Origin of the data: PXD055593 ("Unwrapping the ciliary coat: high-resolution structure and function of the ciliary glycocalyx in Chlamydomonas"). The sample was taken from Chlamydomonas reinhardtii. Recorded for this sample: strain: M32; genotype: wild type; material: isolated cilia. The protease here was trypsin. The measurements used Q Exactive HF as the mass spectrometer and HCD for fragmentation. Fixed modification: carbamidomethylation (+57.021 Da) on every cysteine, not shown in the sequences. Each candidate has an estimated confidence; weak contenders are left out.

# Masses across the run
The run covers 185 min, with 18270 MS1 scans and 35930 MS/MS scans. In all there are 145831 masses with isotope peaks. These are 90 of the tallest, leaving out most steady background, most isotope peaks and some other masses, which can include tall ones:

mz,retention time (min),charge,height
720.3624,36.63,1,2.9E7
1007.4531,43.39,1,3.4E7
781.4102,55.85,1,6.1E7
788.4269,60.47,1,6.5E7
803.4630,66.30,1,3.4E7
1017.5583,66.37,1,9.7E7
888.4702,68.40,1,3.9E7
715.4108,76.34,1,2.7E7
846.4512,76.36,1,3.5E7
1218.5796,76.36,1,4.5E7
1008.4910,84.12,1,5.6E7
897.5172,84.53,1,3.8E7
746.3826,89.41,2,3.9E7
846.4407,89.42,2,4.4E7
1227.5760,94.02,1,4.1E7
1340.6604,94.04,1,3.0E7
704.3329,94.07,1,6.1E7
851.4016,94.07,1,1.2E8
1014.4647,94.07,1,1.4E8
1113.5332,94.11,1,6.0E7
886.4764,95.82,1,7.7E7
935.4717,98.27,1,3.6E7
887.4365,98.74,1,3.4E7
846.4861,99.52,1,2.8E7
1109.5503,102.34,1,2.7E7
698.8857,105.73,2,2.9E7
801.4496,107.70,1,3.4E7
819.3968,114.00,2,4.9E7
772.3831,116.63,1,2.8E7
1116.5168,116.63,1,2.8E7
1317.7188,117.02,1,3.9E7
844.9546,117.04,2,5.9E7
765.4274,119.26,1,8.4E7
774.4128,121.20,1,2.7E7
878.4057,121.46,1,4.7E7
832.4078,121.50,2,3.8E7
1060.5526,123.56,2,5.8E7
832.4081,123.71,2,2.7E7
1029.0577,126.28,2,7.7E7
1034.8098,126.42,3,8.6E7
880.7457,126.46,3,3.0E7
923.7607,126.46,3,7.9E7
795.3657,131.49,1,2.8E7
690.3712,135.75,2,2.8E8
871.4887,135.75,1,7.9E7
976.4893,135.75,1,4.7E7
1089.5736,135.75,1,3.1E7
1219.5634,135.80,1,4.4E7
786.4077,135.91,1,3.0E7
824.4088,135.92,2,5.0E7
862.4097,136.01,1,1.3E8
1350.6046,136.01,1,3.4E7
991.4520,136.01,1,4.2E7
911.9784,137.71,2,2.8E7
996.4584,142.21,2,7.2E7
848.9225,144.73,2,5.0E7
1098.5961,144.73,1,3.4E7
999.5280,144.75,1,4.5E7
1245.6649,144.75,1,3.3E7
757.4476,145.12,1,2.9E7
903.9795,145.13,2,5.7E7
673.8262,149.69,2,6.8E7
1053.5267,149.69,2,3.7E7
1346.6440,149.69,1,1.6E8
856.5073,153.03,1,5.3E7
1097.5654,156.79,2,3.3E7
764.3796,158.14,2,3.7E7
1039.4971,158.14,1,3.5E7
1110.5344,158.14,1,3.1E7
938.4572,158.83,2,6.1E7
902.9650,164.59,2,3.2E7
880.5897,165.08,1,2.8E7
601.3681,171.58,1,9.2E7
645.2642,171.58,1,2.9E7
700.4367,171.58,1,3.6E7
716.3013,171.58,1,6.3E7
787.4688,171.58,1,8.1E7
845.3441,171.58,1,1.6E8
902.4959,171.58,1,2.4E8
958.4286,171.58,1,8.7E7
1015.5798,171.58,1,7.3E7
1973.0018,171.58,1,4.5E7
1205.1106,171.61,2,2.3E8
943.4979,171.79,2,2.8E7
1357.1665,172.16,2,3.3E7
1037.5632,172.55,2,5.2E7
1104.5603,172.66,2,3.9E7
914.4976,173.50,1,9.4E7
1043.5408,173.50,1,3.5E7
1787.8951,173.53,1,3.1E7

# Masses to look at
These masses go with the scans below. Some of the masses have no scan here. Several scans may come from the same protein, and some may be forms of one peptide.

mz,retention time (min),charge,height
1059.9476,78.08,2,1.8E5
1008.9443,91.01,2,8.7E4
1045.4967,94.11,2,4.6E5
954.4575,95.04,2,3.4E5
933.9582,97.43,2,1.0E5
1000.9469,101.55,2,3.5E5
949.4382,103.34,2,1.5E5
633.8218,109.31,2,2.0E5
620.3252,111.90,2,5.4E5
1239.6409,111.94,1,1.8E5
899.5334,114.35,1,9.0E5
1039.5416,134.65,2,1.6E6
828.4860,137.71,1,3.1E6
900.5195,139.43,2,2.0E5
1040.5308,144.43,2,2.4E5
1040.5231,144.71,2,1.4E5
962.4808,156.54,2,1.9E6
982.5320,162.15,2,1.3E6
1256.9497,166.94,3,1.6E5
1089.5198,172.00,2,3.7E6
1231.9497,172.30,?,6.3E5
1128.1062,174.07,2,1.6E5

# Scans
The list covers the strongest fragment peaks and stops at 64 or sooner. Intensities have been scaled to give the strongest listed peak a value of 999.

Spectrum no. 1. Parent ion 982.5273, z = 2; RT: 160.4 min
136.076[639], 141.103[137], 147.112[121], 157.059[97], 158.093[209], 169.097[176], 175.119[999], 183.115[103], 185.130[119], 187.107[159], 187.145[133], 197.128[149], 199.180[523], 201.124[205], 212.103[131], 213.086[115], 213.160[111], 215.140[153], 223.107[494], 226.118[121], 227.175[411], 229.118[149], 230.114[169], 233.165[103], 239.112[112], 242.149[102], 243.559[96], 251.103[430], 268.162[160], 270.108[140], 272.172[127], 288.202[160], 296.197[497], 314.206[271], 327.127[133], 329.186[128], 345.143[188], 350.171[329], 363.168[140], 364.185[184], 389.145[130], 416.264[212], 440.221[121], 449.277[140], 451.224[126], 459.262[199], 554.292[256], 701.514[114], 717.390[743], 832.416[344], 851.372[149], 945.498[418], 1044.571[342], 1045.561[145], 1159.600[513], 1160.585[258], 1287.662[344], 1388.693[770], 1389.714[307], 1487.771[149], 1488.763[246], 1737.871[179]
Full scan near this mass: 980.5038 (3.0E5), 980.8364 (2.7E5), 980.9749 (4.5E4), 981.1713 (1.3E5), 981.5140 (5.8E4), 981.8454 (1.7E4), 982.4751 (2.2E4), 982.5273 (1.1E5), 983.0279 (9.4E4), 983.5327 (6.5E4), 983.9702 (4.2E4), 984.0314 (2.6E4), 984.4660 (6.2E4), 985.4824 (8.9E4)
Ion assignments: imm(Y) 136.076 | y(1)-NH3 158.093 | y(1) 175.119 | internal-IS-H2O 183.115 | a(2) 199.180 | internal-IS 201.124 | internal-TQ-H2O 212.103 | internal-VL 213.160 | internal-SY-CO 223.107 | b(2) 227.175 | internal-LD 229.118 | internal-TQ 230.114 | internal-QL 242.149 | internal-SY 251.103 | y(2) 288.202 | b(3)-H2O 296.197 | b(3) 314.206 | internal-TQD-H2O 327.127 | internal-TQD 345.143 | internal-SYV 350.171 | internal-ISY 364.185 | y(3) 416.264 | b(4)-H2O 459.262 | y(6) 717.390 | y(7) 832.416 | y(8) 945.498 | y(9) 1044.571 | y(10) 1159.600 | y(11) 1287.662 | y(12) 1388.693 | y(13) 1487.771 | y(13) isotope 1488.763 | y(15) 1737.871
Putative IDs:
  LISYVTQDVLDTAEQLR 99%
Source protein: Dynein regulatory complex protein 10 (DRC10, A8J0N6)

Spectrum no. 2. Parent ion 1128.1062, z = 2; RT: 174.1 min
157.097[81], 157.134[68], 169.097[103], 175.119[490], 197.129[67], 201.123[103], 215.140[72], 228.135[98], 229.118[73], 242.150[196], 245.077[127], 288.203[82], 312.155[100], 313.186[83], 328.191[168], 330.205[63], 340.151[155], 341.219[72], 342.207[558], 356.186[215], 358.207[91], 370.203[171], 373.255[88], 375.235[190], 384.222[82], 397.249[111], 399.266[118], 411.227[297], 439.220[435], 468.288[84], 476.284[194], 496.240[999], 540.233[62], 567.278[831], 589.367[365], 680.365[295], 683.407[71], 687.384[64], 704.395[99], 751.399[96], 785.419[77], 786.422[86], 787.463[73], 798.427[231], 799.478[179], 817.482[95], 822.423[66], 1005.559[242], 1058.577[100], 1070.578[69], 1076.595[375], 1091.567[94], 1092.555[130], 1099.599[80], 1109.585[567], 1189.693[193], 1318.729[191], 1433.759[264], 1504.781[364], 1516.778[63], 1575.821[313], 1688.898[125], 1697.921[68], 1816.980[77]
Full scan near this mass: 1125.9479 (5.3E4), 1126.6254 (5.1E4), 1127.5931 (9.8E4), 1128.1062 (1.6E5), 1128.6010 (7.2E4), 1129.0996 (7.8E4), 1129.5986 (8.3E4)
Ion assignments: internal-VG 157.097 | y(1) 175.119 | internal-TL-H2O 197.129 | internal-SI 201.123 | internal-TL 215.140 | internal-VGA 228.135 | internal-DL 229.118 | internal-GAL 242.150 | internal-DE 245.077 | y(2) 288.203 | a(3) 312.155 | internal-GALA 313.186 | b(3) 340.151 | internal-LVGA 341.219 | y(3)-NH3 358.207 | y(3) 375.235 | a(4) 411.227 | b(4) 439.220 | y(4) 476.284 | b(5) 496.240 | b(6) 567.278 | y(5) 589.367 | b(7) 680.365 | y(6) 704.395 | b(8) 751.399 | y(7)-H2O 799.478 | y(7) 817.482 | y(9) 1005.559 | y(10)-H2O 1058.577 | y(10) 1076.595 | y(11) 1189.693 | y(12) 1318.729 | y(13) 1433.759 | y(14) 1504.781 | y(15) 1575.821 | y(16) 1688.898 | y(18) 1816.980
Putative IDs:
  (-17.03)-QDLVGALAADEIASTLDLTSIR 99%
Source protein: ADP-ribosylation factor-like protein 3 (ARL3, A8ISN6)

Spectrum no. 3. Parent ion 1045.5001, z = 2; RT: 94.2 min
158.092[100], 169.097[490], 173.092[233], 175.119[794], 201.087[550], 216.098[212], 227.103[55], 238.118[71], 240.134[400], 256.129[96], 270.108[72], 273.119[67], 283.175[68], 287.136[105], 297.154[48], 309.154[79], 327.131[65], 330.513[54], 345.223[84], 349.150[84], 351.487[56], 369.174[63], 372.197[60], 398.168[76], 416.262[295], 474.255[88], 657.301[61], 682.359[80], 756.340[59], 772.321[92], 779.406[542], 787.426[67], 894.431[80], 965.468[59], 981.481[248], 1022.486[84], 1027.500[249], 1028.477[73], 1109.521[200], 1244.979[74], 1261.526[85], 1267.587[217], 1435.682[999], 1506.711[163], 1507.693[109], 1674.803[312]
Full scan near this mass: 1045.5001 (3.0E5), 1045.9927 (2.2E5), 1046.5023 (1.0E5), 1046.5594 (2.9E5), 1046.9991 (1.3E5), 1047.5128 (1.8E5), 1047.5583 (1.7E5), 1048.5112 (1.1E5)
Ion assignments: y(1)-NH3 158.092 | internal-PA 169.097 | a(2) 173.092 | y(1) 175.119 | b(2) 201.087 | internal-SQ 216.098 | internal-PAS-H2O 238.118 | internal-PAA 240.134 | internal-PAS 256.129 | b(3)-H2O 270.108 | internal-ASGA 287.136 | internal-QPA 297.154 | b(4)-H2O 398.168 | y(4) 416.262 | y(7) 779.406 | y(8) 894.431 | y(9) 965.468 | y(10) 1022.486 | y(11) 1109.521 | y(13) 1267.587 | y(15) 1435.682 | y(16) 1506.711 | y(18) 1674.803
Putative IDs:
  AESQPAAPASASGADSFEGAIR 99%
Source protein: SAM domain-containing protein (CHLRE_01g004550v5, A0A2K3E531)

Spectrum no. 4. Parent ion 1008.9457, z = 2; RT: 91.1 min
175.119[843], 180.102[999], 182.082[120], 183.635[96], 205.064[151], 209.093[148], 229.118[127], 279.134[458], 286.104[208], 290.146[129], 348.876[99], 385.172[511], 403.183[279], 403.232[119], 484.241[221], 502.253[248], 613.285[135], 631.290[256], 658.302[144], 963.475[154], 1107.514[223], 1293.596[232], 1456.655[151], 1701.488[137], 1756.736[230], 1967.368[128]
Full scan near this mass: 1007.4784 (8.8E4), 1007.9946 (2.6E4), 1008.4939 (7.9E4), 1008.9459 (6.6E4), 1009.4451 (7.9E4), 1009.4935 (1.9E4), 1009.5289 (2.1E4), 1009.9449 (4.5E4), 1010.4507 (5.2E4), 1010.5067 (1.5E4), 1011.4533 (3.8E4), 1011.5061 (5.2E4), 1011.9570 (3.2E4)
Ion assignments: y(1) 175.119 | y(2) 290.146 | y(3) 403.232 | y(9) 963.475 | y(11) 1107.514 | y(13) 1293.596 | y(14) 1456.655 | y(18) 1756.736
Putative IDs:
  IM(+15.99)GGGEYGEGSGGANNFLDR 90%
Source protein: SAM domain-containing protein (CHLRE_01g004550v5, A0A2K3E531)

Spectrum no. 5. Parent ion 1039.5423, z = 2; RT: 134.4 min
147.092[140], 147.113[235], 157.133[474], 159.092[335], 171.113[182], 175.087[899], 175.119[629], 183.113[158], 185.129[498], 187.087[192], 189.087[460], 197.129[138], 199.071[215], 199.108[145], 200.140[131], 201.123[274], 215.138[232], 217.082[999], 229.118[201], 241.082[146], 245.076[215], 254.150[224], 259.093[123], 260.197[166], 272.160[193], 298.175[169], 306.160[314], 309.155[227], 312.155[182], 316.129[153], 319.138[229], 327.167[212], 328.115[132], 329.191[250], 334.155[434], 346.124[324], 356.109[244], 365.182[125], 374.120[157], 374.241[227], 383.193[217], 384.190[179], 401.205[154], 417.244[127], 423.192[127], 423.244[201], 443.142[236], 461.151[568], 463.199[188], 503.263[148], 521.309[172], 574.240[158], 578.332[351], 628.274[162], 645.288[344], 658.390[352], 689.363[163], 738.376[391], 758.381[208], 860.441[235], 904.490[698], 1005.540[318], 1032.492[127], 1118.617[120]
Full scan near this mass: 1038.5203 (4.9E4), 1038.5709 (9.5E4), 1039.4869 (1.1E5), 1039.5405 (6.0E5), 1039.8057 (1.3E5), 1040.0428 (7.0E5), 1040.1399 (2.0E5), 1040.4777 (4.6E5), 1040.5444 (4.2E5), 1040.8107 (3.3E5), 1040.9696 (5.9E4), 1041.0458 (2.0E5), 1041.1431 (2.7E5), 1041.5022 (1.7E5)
Ion assignments: y(1) 147.113 | a(2) 157.133 | b(2) 185.129 | b(3)-H2O 254.150 | y(2) 260.197 | b(3) 272.160 | internal-PTQ-H2O 309.155 | internal-GFN 319.138 | internal-PTQ 327.167 | internal-SEE-H2O 328.115 | internal-SEE 346.124 | internal-EED-H2O 356.109 | internal-EED 374.120 | y(3) 374.241 | b(4)-H2O 383.193 | internal-PTQG 384.190 | b(4) 401.205 | internal-SEED 461.151 | y(4) 521.309 | y(5) 578.332 | y(6)-NH3 689.363 | y(8) 904.490 | y(9) 1005.540 | y(10) 1118.617
Putative IDs:
  ALSEEDITTITPTQGFNIK 99%
Source protein: ADP-ribosylation factor-like protein 3 (ARL3, A8ISN6)

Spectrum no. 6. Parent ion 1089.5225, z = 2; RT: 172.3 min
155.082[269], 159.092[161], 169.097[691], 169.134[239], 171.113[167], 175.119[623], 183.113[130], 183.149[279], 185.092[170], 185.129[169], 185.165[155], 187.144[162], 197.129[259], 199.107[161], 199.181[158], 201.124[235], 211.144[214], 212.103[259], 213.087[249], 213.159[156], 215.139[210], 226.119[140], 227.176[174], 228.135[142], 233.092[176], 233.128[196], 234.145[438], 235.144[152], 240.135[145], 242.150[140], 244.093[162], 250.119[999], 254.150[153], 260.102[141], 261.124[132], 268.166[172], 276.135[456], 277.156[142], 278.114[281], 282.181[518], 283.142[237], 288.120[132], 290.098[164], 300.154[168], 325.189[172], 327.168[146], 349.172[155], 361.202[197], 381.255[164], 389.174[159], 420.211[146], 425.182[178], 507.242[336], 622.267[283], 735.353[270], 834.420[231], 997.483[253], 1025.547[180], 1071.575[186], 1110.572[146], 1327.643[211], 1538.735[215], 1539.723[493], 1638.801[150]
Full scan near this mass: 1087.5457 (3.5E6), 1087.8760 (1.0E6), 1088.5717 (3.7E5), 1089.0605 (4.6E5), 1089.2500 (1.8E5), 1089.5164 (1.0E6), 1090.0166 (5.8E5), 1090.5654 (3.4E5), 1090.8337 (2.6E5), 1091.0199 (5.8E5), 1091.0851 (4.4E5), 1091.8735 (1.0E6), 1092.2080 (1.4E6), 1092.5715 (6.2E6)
Ion assignments: y(2) 234.145 | a(2) 250.119 | b(2)-H2O 260.102 | b(2) 278.114 | internal-TDA 288.120 | internal-DAL 300.154 | y(3) 349.172 | y(4) 420.211 | b(3) 425.182 | y(5) 507.242 | y(6) 622.267 | y(7) 735.353 | y(8) 834.420 | y(9) 997.483 | y(10) 1110.572
Putative IDs:
  NYFDQTDALIYVIDSADSK 99%
Source protein: ADP-ribosylation factor-like protein 3 (ARL3, A8ISN6)

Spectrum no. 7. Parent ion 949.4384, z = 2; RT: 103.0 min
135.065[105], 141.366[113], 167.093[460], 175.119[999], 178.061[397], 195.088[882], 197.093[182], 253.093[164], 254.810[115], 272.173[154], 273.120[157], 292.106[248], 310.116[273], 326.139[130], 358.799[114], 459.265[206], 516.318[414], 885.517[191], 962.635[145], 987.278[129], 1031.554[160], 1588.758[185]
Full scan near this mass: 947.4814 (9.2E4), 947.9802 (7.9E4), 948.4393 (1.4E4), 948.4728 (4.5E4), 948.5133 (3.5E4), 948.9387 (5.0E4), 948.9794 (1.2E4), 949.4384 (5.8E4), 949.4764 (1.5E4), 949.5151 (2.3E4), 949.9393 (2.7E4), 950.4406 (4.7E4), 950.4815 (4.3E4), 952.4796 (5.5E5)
Ion assignments: a(2) 167.093 | y(1) 175.119 | b(2) 195.088 | internal-HD 253.093 | y(2)-NH3 273.120 | b(3)-H2O 292.106 | b(3) 310.116 | y(4) 516.318 | y(9) 1031.554
Putative IDs:
  GHDGGPSEEAVTEDLLDR picked at isotope +1 90%
Source protein: SAM domain-containing protein (CHLRE_01g004550v5, A0A2K3E531)

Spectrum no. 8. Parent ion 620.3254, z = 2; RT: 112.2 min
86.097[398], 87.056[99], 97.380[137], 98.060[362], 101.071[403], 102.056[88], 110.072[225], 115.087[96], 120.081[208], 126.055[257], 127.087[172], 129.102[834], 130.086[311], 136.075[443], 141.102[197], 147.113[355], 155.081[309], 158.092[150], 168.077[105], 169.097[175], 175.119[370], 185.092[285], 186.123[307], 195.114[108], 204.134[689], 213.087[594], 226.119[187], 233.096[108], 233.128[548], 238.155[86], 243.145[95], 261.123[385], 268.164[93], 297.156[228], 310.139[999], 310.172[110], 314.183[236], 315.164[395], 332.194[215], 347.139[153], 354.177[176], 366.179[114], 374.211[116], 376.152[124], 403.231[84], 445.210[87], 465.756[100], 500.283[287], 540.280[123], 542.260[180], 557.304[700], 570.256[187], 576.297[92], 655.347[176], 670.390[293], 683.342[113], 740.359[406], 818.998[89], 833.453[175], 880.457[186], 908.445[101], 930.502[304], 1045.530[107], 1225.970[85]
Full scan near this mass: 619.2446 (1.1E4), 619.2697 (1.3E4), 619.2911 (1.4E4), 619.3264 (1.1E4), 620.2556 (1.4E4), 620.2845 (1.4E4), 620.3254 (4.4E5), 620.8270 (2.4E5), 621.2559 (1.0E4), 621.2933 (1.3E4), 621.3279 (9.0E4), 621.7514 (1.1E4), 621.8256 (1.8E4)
Ion assignments: imm(L/I) 86.097 | imm(Q) 101.071 | internal-GP-CO 127.087 | y(1)-H2O 129.102 | y(1)-NH3 130.086 | imm(Y) 136.075 | internal-PA-CO 141.102 | y(1) 147.113 | internal-GP 155.081 | internal-PA 169.097 | internal-PD-CO 185.092 | y(2)-H2O 186.123 | b(2) 195.114 | y(2) 204.134 | internal-PD 213.087 | internal-GPA 226.119 | internal-PY-CO 233.128 | internal-PY 261.123 | internal-LGP 268.164 | internal-PAQ 297.156 | b(3) 310.139 | y(3)-H2O 314.183 | y(3)-NH3 315.164 | y(3) 332.194 | internal-GPAQ 354.177 | internal-DPY 376.152 | y(4) 403.231 | y(9) 2+ 465.756 | y(5) 500.283 | y(6)-NH3 540.280 | a(5) 542.260 | y(6) 557.304 | b(5) 570.256 | a(6) 655.347 | y(7) 670.390 | b(6) 683.342 | b(7) 740.359 | y(8) 833.453 | a(9) 880.457 | b(9) 908.445 | y(9) 930.502 | y(10) 1045.530
Putative IDs:
  PPDPYLGPAQGK 99%
Source protein: SAM domain-containing protein (CHLRE_01g004550v5, A0A2K3E531)

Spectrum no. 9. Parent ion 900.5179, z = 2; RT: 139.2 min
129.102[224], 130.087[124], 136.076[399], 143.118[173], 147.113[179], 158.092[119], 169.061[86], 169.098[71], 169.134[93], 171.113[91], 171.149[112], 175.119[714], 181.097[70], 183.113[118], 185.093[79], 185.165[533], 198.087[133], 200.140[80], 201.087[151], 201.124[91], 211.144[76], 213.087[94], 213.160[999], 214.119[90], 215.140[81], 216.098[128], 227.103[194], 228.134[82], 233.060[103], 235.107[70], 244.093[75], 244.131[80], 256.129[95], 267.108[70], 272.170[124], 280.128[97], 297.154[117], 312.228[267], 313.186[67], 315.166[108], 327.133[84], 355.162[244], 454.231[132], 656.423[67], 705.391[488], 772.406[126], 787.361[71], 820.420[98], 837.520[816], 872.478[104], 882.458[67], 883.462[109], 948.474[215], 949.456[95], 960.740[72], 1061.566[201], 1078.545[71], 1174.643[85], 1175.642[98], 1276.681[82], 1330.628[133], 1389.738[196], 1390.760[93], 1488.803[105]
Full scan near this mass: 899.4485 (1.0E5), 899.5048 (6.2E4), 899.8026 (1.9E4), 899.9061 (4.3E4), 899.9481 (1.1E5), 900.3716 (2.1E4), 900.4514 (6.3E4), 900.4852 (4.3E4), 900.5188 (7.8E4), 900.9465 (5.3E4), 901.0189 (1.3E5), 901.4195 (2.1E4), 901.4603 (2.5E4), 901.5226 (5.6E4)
Ion assignments: y(1)-NH3 158.092 | y(1) 175.119 | a(2) 185.165 | b(2) 213.160 | internal-DGA 244.093 | internal-VNT-H2O 297.154 | b(3) 312.228 | internal-VVN 313.186 | internal-VNT 315.166 | y(7) 705.391 | y(8) 820.420 | y(9) 948.474 | y(10) 1061.566 | y(11) 1174.643 | y(11) isotope 1175.642 | y(13) 1389.738 | y(14) 1488.803
Putative IDs:
  VLVVNTLLQDGATTTVR 99%
Source protein: Uncharacterized protein (CHLRE_16g688650v5, A0A2K3CU52)

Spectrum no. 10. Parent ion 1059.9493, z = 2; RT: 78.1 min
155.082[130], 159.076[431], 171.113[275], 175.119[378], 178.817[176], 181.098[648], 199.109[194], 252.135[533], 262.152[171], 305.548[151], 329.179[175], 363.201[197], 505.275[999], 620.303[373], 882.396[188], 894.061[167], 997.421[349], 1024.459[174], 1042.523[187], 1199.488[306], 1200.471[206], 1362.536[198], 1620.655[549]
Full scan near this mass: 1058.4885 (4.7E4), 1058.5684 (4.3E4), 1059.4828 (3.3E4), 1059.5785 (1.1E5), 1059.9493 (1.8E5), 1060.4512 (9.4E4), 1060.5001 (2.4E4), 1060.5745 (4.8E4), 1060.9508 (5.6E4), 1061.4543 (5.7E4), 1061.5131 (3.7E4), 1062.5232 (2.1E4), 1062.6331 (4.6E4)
Ion assignments: b(2) 159.076 | internal-PT-CO 171.113 | y(1) 175.119 | internal-PT-H2O 181.098 | internal-PT 199.109 | y(2) 262.152 | y(3) 363.201 | y(5) 505.275 | y(6) 620.303 | y(8) 882.396 | y(9) 997.421 | y(11) 1199.488 | y(12) 1362.536 | y(16) 1620.655
Putative IDs:
  SAAPTASGGGYSDDFDDAATSR 99%
Source protein: SAM domain-containing protein (CHLRE_01g004550v5, A0A2K3E531)

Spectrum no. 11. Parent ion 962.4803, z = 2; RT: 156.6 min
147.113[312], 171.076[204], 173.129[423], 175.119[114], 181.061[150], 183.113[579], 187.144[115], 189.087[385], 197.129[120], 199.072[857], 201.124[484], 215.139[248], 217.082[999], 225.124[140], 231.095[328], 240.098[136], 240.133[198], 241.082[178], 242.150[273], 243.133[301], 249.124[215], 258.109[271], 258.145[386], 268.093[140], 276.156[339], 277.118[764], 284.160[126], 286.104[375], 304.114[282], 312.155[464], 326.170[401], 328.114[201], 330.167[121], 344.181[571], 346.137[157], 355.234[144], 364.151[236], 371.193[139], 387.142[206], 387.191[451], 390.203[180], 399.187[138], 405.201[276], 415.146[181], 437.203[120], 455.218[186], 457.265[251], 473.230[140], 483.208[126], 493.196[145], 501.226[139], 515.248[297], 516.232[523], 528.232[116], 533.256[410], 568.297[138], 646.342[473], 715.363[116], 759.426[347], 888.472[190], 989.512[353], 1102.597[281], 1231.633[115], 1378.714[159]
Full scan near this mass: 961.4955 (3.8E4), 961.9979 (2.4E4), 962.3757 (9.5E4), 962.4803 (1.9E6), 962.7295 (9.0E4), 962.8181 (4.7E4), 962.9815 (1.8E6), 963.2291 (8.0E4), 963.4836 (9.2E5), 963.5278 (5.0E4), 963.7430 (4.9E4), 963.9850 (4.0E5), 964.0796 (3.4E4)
Ion assignments: y(1) 147.113 | a(2) 173.129 | b(2)-H2O 183.113 | internal-LT-CO 187.144 | internal-SE-CO 189.087 | internal-LT-H2O 197.129 | internal-SE-H2O 199.072 | b(2) 201.124 | internal-LT 215.139 | internal-SE 217.082 | internal-EL-H2O 225.124 | internal-QE-H2O 240.098 | internal-LQ 242.150 | internal-EL 243.133 | internal-EF-CO 249.124 | internal-QE 258.109 | y(2)-H2O 258.145 | y(2) 276.156 | internal-EF 277.118 | internal-SES-H2O 286.104 | internal-SES 304.114 | b(3)-H2O 312.155 | internal-ELT-H2O 326.170 | b(3) 330.167 | internal-ELT 344.181 | internal-LLQ 355.234 | internal-SEF 364.151 | internal-LQE 371.193 | y(3)-H2O 387.191 | internal-FEL 390.203 | b(4)-H2O 399.187 | y(3) 405.201 | internal-LTEL 457.265 | internal-ESEF 493.196 | y(4)-H2O 515.248 | y(4)-NH3 516.232 | b(5)-H2O 528.232 | y(4) 533.256 | y(5) 646.342 | y(6) 759.426 | y(7) 888.472 | y(8) 989.512 | y(9) 1102.597 | y(10) 1231.633 | y(11) 1378.714
Putative IDs:
  LSESEFELTELLQEEK 99%
Source protein: ADP-ribosylation factor-like protein 3 (ARL3, A8ISN6)

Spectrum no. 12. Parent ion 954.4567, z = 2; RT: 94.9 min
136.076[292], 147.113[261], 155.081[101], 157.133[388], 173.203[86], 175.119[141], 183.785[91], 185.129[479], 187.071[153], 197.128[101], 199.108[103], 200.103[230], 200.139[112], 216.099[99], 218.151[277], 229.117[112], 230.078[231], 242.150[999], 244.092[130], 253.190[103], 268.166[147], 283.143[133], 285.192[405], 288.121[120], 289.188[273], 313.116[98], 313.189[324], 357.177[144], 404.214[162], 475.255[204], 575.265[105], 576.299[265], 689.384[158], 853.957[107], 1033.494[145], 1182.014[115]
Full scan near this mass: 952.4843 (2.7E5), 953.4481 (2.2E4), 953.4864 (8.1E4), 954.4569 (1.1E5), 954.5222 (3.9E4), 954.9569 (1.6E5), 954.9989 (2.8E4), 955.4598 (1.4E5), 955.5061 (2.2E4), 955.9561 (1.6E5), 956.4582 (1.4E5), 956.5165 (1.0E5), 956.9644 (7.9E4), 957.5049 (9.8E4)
Ion assignments: imm(Y) 136.076 | y(1) 147.113 | a(2) 157.133 | b(2) 185.129 | internal-AD 187.071 | internal-AGA 200.103 | y(2)-H2O 200.139 | y(2) 218.151 | internal-LD 229.117 | internal-DN 230.078 | b(3) 242.150 | a(4) 285.192 | internal-TAD 288.121 | y(3) 289.188 | b(4) 313.189 | internal-GALD 357.177 | y(4) 404.214 | y(5) 475.255 | y(6) 576.299 | y(7) 689.384
Putative IDs:
  LAGALDNGYNDDLTADAAK 99%
Source protein: Uncharacterized protein (CHLRE_01g043800v5, A0A2K3E7K8)

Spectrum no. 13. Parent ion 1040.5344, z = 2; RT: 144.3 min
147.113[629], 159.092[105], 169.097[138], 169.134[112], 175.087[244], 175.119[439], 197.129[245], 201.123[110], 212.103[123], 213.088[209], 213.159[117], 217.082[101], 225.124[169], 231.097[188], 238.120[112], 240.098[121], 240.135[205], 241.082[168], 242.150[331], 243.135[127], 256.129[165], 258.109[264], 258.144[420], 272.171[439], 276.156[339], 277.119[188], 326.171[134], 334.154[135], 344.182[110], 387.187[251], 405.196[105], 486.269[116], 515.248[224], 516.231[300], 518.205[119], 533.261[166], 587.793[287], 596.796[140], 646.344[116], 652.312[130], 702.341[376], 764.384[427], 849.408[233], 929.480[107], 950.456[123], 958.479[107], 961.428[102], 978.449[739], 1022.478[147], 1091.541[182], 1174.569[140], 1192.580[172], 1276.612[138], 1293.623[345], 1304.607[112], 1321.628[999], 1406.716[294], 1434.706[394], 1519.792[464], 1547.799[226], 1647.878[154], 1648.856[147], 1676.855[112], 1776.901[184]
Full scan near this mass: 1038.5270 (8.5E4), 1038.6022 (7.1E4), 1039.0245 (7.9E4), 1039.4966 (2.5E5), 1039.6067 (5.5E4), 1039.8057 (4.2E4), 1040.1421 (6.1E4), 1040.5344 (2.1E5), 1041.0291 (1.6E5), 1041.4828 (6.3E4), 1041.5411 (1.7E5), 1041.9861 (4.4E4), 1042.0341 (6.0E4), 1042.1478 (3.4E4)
Compared with scan 11, the neutral mass is about 156.11 Da heavier. Recurring here: scan 11's y(1), y(2), y(3), y(4) and y(5). Shifted by that mass: that scan's b(3) to 486.269 (b(4) here).
Ion assignments: y(1) 147.113 | internal-LS 201.123 | internal-TE-H2O 213.088 | internal-SE 217.082 | internal-EL-H2O 225.124 | internal-TE 231.097 | internal-QE-H2O 240.098 | internal-LQ 242.150 | internal-EL 243.135 | internal-QE 258.109 | y(2)-H2O 258.144 | y(2) 276.156 | internal-EF 277.119 | internal-ELT-H2O 326.171 | internal-ELT 344.182 | y(3)-H2O 387.187 | y(3) 405.196 | b(4) 486.269 | y(4)-H2O 515.248 | y(4)-NH3 516.231 | y(4) 533.261 | b(10)-H2O 2+ 587.793 | b(10) 2+ 596.796 | y(5) 646.344 | b(11)-H2O 2+ 652.312 | b(6) 702.341 | b(7) 849.408 | a(8) 950.456 | b(16)-H2O 2+ 958.479 | b(8)-NH3 961.428 | b(8) 978.449 | b(9) 1091.541 | b(10)-H2O 1174.569 | b(10) 1192.580 | b(11)-NH3 1304.607 | b(11) 1321.628 | a(12) 1406.716 | b(12) 1434.706 | a(13) 1519.792 | b(13) 1547.799
Putative IDs:
  RLSESEFELTELLQEEK 99%
Source protein: ADP-ribosylation factor-like protein 3 (ARL3, A8ISN6)

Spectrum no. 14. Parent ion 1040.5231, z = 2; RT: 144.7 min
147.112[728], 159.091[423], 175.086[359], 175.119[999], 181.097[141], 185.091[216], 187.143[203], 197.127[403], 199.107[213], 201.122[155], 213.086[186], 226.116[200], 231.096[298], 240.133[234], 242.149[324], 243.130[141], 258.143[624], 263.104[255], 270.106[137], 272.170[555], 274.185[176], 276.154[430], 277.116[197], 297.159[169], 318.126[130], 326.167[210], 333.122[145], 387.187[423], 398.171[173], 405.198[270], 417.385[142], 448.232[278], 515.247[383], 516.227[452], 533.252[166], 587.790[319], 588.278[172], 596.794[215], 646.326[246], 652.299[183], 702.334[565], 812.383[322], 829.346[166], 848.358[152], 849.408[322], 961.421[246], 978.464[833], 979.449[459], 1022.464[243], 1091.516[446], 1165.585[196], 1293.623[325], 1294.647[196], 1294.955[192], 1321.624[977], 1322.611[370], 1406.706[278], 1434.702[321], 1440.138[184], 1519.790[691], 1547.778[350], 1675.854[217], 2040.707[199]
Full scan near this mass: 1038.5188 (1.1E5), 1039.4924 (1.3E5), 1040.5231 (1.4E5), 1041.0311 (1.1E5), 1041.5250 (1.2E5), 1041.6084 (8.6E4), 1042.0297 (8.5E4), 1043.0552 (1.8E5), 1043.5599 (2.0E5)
Same precursor as scan 13 and at about the same time. Recurring here: scan 13's b(10) 2+, b(11), b(12), b(13), y(1), y(2), y(3) and y(4).
Ion assignments: y(1) 147.112 | internal-LS 201.122 | internal-TE-H2O 213.086 | internal-TE 231.096 | internal-LQ 242.149 | y(2)-H2O 258.143 | y(2) 276.154 | internal-EF 277.116 | y(3)-H2O 387.187 | y(3) 405.198 | y(4)-H2O 515.247 | y(4)-NH3 516.227 | y(4) 533.252 | b(10)-H2O 2+ 587.790 | b(10)-NH3 2+ 588.278 | b(10) 2+ 596.794 | b(11)-H2O 2+ 652.299 | b(6) 702.334 | b(7) 849.408 | b(8)-NH3 961.421 | b(8) 978.464 | b(9) 1091.516 | a(11) 1293.623 | b(11) 1321.624 | a(12) 1406.706 | b(12) 1434.702 | a(13) 1519.790 | b(13) 1547.778 | b(14) 1675.854
Putative IDs:
  RLSESEFELTELLQEEK 99%
Source protein: ADP-ribosylation factor-like protein 3 (ARL3, A8ISN6)

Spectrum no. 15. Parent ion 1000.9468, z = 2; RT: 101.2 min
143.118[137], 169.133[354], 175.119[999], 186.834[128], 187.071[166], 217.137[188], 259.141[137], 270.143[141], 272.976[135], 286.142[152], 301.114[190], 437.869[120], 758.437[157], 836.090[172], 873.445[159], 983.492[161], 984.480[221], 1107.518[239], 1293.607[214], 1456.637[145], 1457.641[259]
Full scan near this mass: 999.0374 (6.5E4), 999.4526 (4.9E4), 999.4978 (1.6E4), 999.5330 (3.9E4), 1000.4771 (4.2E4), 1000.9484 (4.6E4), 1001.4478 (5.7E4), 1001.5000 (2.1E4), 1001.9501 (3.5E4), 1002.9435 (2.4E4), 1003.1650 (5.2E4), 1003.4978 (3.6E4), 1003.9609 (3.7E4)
Against scan 4, the neutral mass is about 16.00 Da lighter. The peaks in common include scan 4's y(1), y(11), y(13) and y(14).
Ion assignments: y(1) 175.119 | a(2) 217.137 | internal-GGGE 301.114 | y(11) 1107.518 | y(13) 1293.607 | y(14) 1456.637
Putative IDs:
  IMGGGEYGEGSGGANNFLDR 60%
Source protein: SAM domain-containing protein (CHLRE_01g004550v5, A0A2K3E531), if the peptide is right

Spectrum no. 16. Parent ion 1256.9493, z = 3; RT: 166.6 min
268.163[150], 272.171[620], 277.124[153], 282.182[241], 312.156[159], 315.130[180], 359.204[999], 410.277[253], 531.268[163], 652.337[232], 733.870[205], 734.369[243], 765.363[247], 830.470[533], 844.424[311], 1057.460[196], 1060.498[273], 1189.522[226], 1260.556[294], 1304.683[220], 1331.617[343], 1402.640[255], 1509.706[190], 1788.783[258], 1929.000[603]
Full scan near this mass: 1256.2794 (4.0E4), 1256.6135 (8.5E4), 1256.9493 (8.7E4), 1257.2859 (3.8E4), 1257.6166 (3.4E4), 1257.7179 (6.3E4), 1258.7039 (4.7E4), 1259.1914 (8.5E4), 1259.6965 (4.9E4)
Ion assignments: y(2) 272.171 | internal-PAL 282.182 | internal-ADQ 315.130 | y(3) 359.204 | b(4) 410.277 | b(10) 2+ 531.268 | b(12) 2+ 652.337 | b(13) 2+ 733.870 | b(13) 2+ isotope 734.369 | y(8) 844.424 | y(10) 1060.498 | y(11) 1189.522 | y(12) 1260.556 | y(13) 1331.617 | y(14) 1402.640
Putative IDs:
  KPALPHDSNTLEYLESLAAADQAAAESEALGEDSPR picked at isotope +2 85%
Source protein: Leucine-rich repeat-containing protein 51 (CHLRE_03g174250v5, A8IE76)

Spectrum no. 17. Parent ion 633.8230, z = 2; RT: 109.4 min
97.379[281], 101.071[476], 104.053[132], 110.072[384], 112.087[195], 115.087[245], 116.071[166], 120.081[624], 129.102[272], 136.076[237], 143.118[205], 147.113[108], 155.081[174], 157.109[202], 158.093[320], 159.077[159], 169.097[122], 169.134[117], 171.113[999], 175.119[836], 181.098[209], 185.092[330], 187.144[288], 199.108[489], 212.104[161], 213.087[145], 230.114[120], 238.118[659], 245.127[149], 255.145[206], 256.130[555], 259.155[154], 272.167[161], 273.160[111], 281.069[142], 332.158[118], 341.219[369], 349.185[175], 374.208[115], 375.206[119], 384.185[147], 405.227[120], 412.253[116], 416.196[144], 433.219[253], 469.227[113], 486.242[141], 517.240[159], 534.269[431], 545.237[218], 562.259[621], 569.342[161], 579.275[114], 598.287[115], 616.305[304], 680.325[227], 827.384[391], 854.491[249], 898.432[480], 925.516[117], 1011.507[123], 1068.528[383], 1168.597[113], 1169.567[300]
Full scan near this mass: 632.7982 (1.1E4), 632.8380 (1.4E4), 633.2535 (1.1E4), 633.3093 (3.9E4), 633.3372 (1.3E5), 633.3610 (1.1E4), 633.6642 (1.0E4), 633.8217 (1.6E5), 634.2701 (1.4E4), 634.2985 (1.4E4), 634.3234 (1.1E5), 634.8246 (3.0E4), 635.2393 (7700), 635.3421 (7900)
Ion assignments: imm(R-NH3) 112.087 | imm(F) 120.081 | y(1)-H2O 157.109 | y(1)-NH3 158.093 | internal-TG 159.077 | a(2) 171.113 | y(1) 175.119 | b(2)-H2O 181.098 | b(2) 199.108 | b(3)-H2O 238.118 | y(2)-NH3 245.127 | b(3) 256.130 | y(3)-NH3 332.158 | y(3) 349.185 | y(5) 579.275 | y(6) 680.325 | y(7) 827.384 | y(8) 898.432 | y(9) 1011.507 | y(10) 1068.528 | y(11) 1169.567
Putative IDs:
  PTGLAFTTESSR 99%
Source protein: Uncharacterized protein (CHLRE_01g043800v5, A0A2K3E7K8)

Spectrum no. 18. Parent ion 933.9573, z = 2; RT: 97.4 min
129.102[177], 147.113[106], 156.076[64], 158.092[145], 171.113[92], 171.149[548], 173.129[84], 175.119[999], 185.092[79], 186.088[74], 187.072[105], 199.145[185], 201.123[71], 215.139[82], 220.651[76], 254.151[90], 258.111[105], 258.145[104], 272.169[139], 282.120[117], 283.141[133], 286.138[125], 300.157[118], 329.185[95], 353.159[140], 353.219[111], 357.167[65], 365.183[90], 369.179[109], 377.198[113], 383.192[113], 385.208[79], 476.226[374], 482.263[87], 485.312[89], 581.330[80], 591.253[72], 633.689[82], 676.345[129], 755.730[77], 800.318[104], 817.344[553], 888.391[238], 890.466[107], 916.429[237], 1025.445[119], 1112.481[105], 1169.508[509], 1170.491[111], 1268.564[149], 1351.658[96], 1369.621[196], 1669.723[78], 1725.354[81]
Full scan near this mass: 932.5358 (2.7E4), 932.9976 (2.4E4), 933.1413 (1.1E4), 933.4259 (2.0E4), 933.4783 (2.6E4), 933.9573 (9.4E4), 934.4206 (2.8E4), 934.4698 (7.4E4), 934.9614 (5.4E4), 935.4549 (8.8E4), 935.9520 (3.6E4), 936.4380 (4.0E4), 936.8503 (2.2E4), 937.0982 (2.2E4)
Ion assignments: y(1)-NH3 158.092 | internal-GL 171.113 | a(2) 171.149 | internal-TV-CO 173.129 | y(1) 175.119 | internal-EG 187.072 | b(2) 199.145 | internal-TV 201.123 | internal-LT 215.139 | internal-TVG 258.145 | internal-GSH 282.120 | internal-VEG 286.138 | internal-EGL 300.157 | internal-GSHA 353.159 | b(4) 385.208 | y(3) 476.226 | b(6)-H2O 581.330 | y(4) 591.253 | y(6)-NH3 800.318 | y(6) 817.344 | y(7) 888.391 | y(8) 1025.445 | y(9) 1112.481 | y(10) 1169.508 | y(11) 1268.564 | y(12) 1369.621
Putative IDs:
  VVEGLTVGSHAPEDWDR 99%
Source protein: Uncharacterized protein (CHLRE_16g688650v5, A0A2K3CU52)

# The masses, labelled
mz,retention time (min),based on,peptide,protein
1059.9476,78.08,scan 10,SAAPTASGGGYSDDFDDAATSR,SAM domain-containing protein (A0A2K3E531)
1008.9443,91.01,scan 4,IM(+15.99)GGGEYGEGSGGANNFLDR,SAM domain-containing protein (A0A2K3E531)
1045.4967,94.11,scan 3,AESQPAAPASASGADSFEGAIR,SAM domain-containing protein (A0A2K3E531)
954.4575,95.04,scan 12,LAGALDNGYNDDLTADAAK,Uncharacterized protein (A0A2K3E7K8)
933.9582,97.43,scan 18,VVEGLTVGSHAPEDWDR,Uncharacterized protein (A0A2K3CU52)
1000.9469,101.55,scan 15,IMGGGEYGEGSGGANNFLDR (uncertain),"SAM domain-containing protein (A0A2K3E531), if the peptide is right"
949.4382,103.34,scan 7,GHDGGPSEEAVTEDLLDR picked at isotope +1,SAM domain-containing protein (A0A2K3E531)
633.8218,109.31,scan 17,PTGLAFTTESSR,Uncharacterized protein (A0A2K3E7K8)
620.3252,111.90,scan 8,PPDPYLGPAQGK,SAM domain-containing protein (A0A2K3E531)
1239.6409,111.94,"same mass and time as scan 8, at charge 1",PPDPYLGPAQGK,SAM domain-containing protein (A0A2K3E531)
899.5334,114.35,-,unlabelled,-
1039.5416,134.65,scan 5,ALSEEDITTITPTQGFNIK,ARL3
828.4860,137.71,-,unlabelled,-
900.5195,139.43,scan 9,VLVVNTLLQDGATTTVR,Uncharacterized protein (A0A2K3CU52)
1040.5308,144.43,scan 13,RLSESEFELTELLQEEK,ARL3
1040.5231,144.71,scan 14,RLSESEFELTELLQEEK,ARL3
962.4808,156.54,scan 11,LSESEFELTELLQEEK,ARL3
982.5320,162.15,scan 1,LISYVTQDVLDTAEQLR,DRC10
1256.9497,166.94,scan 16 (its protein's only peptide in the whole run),KPALPHDSNTLEYLESLAAADQAAAESEALGEDSPR picked at isotope +2,Leucine-rich repeat-containing protein 51 (A8IE76) (rests on one peptide)
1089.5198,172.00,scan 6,NYFDQTDALIYVIDSADSK,ARL3
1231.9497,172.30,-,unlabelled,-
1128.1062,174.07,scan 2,(-17.03)-QDLVGALAADEIASTLDLTSIR,ARL3

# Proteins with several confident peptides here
- Scans 2, 5, 6, 11, 13 and 14: 5 peptides of ADP-ribosylation factor-like protein 3 (ARL3, A8ISN6). These scans cover residues 35-53, 79-114 and 127-148 of its 177 residues.
- Scans 3, 4, 7, 8 and 10: 5 peptides of SAM domain-containing protein (CHLRE_01g004550v5, A0A2K3E531). These scans cover residues 449-470, 558-579, 774-785, 900-919 and 1081-1098 of its 1306 residues. Scan 15 may belong here too.
- Scans 9 and 18: 2 peptides of Uncharacterized protein (CHLRE_16g688650v5, A0A2K3CU52). These scans cover residues 359-375 and 412-428 of its 470 residues.
- Scans 12 and 17: 2 peptides of Uncharacterized protein (CHLRE_01g043800v5, A0A2K3E7K8). These scans cover residues 248-266 and 622-633 of its 670 residues.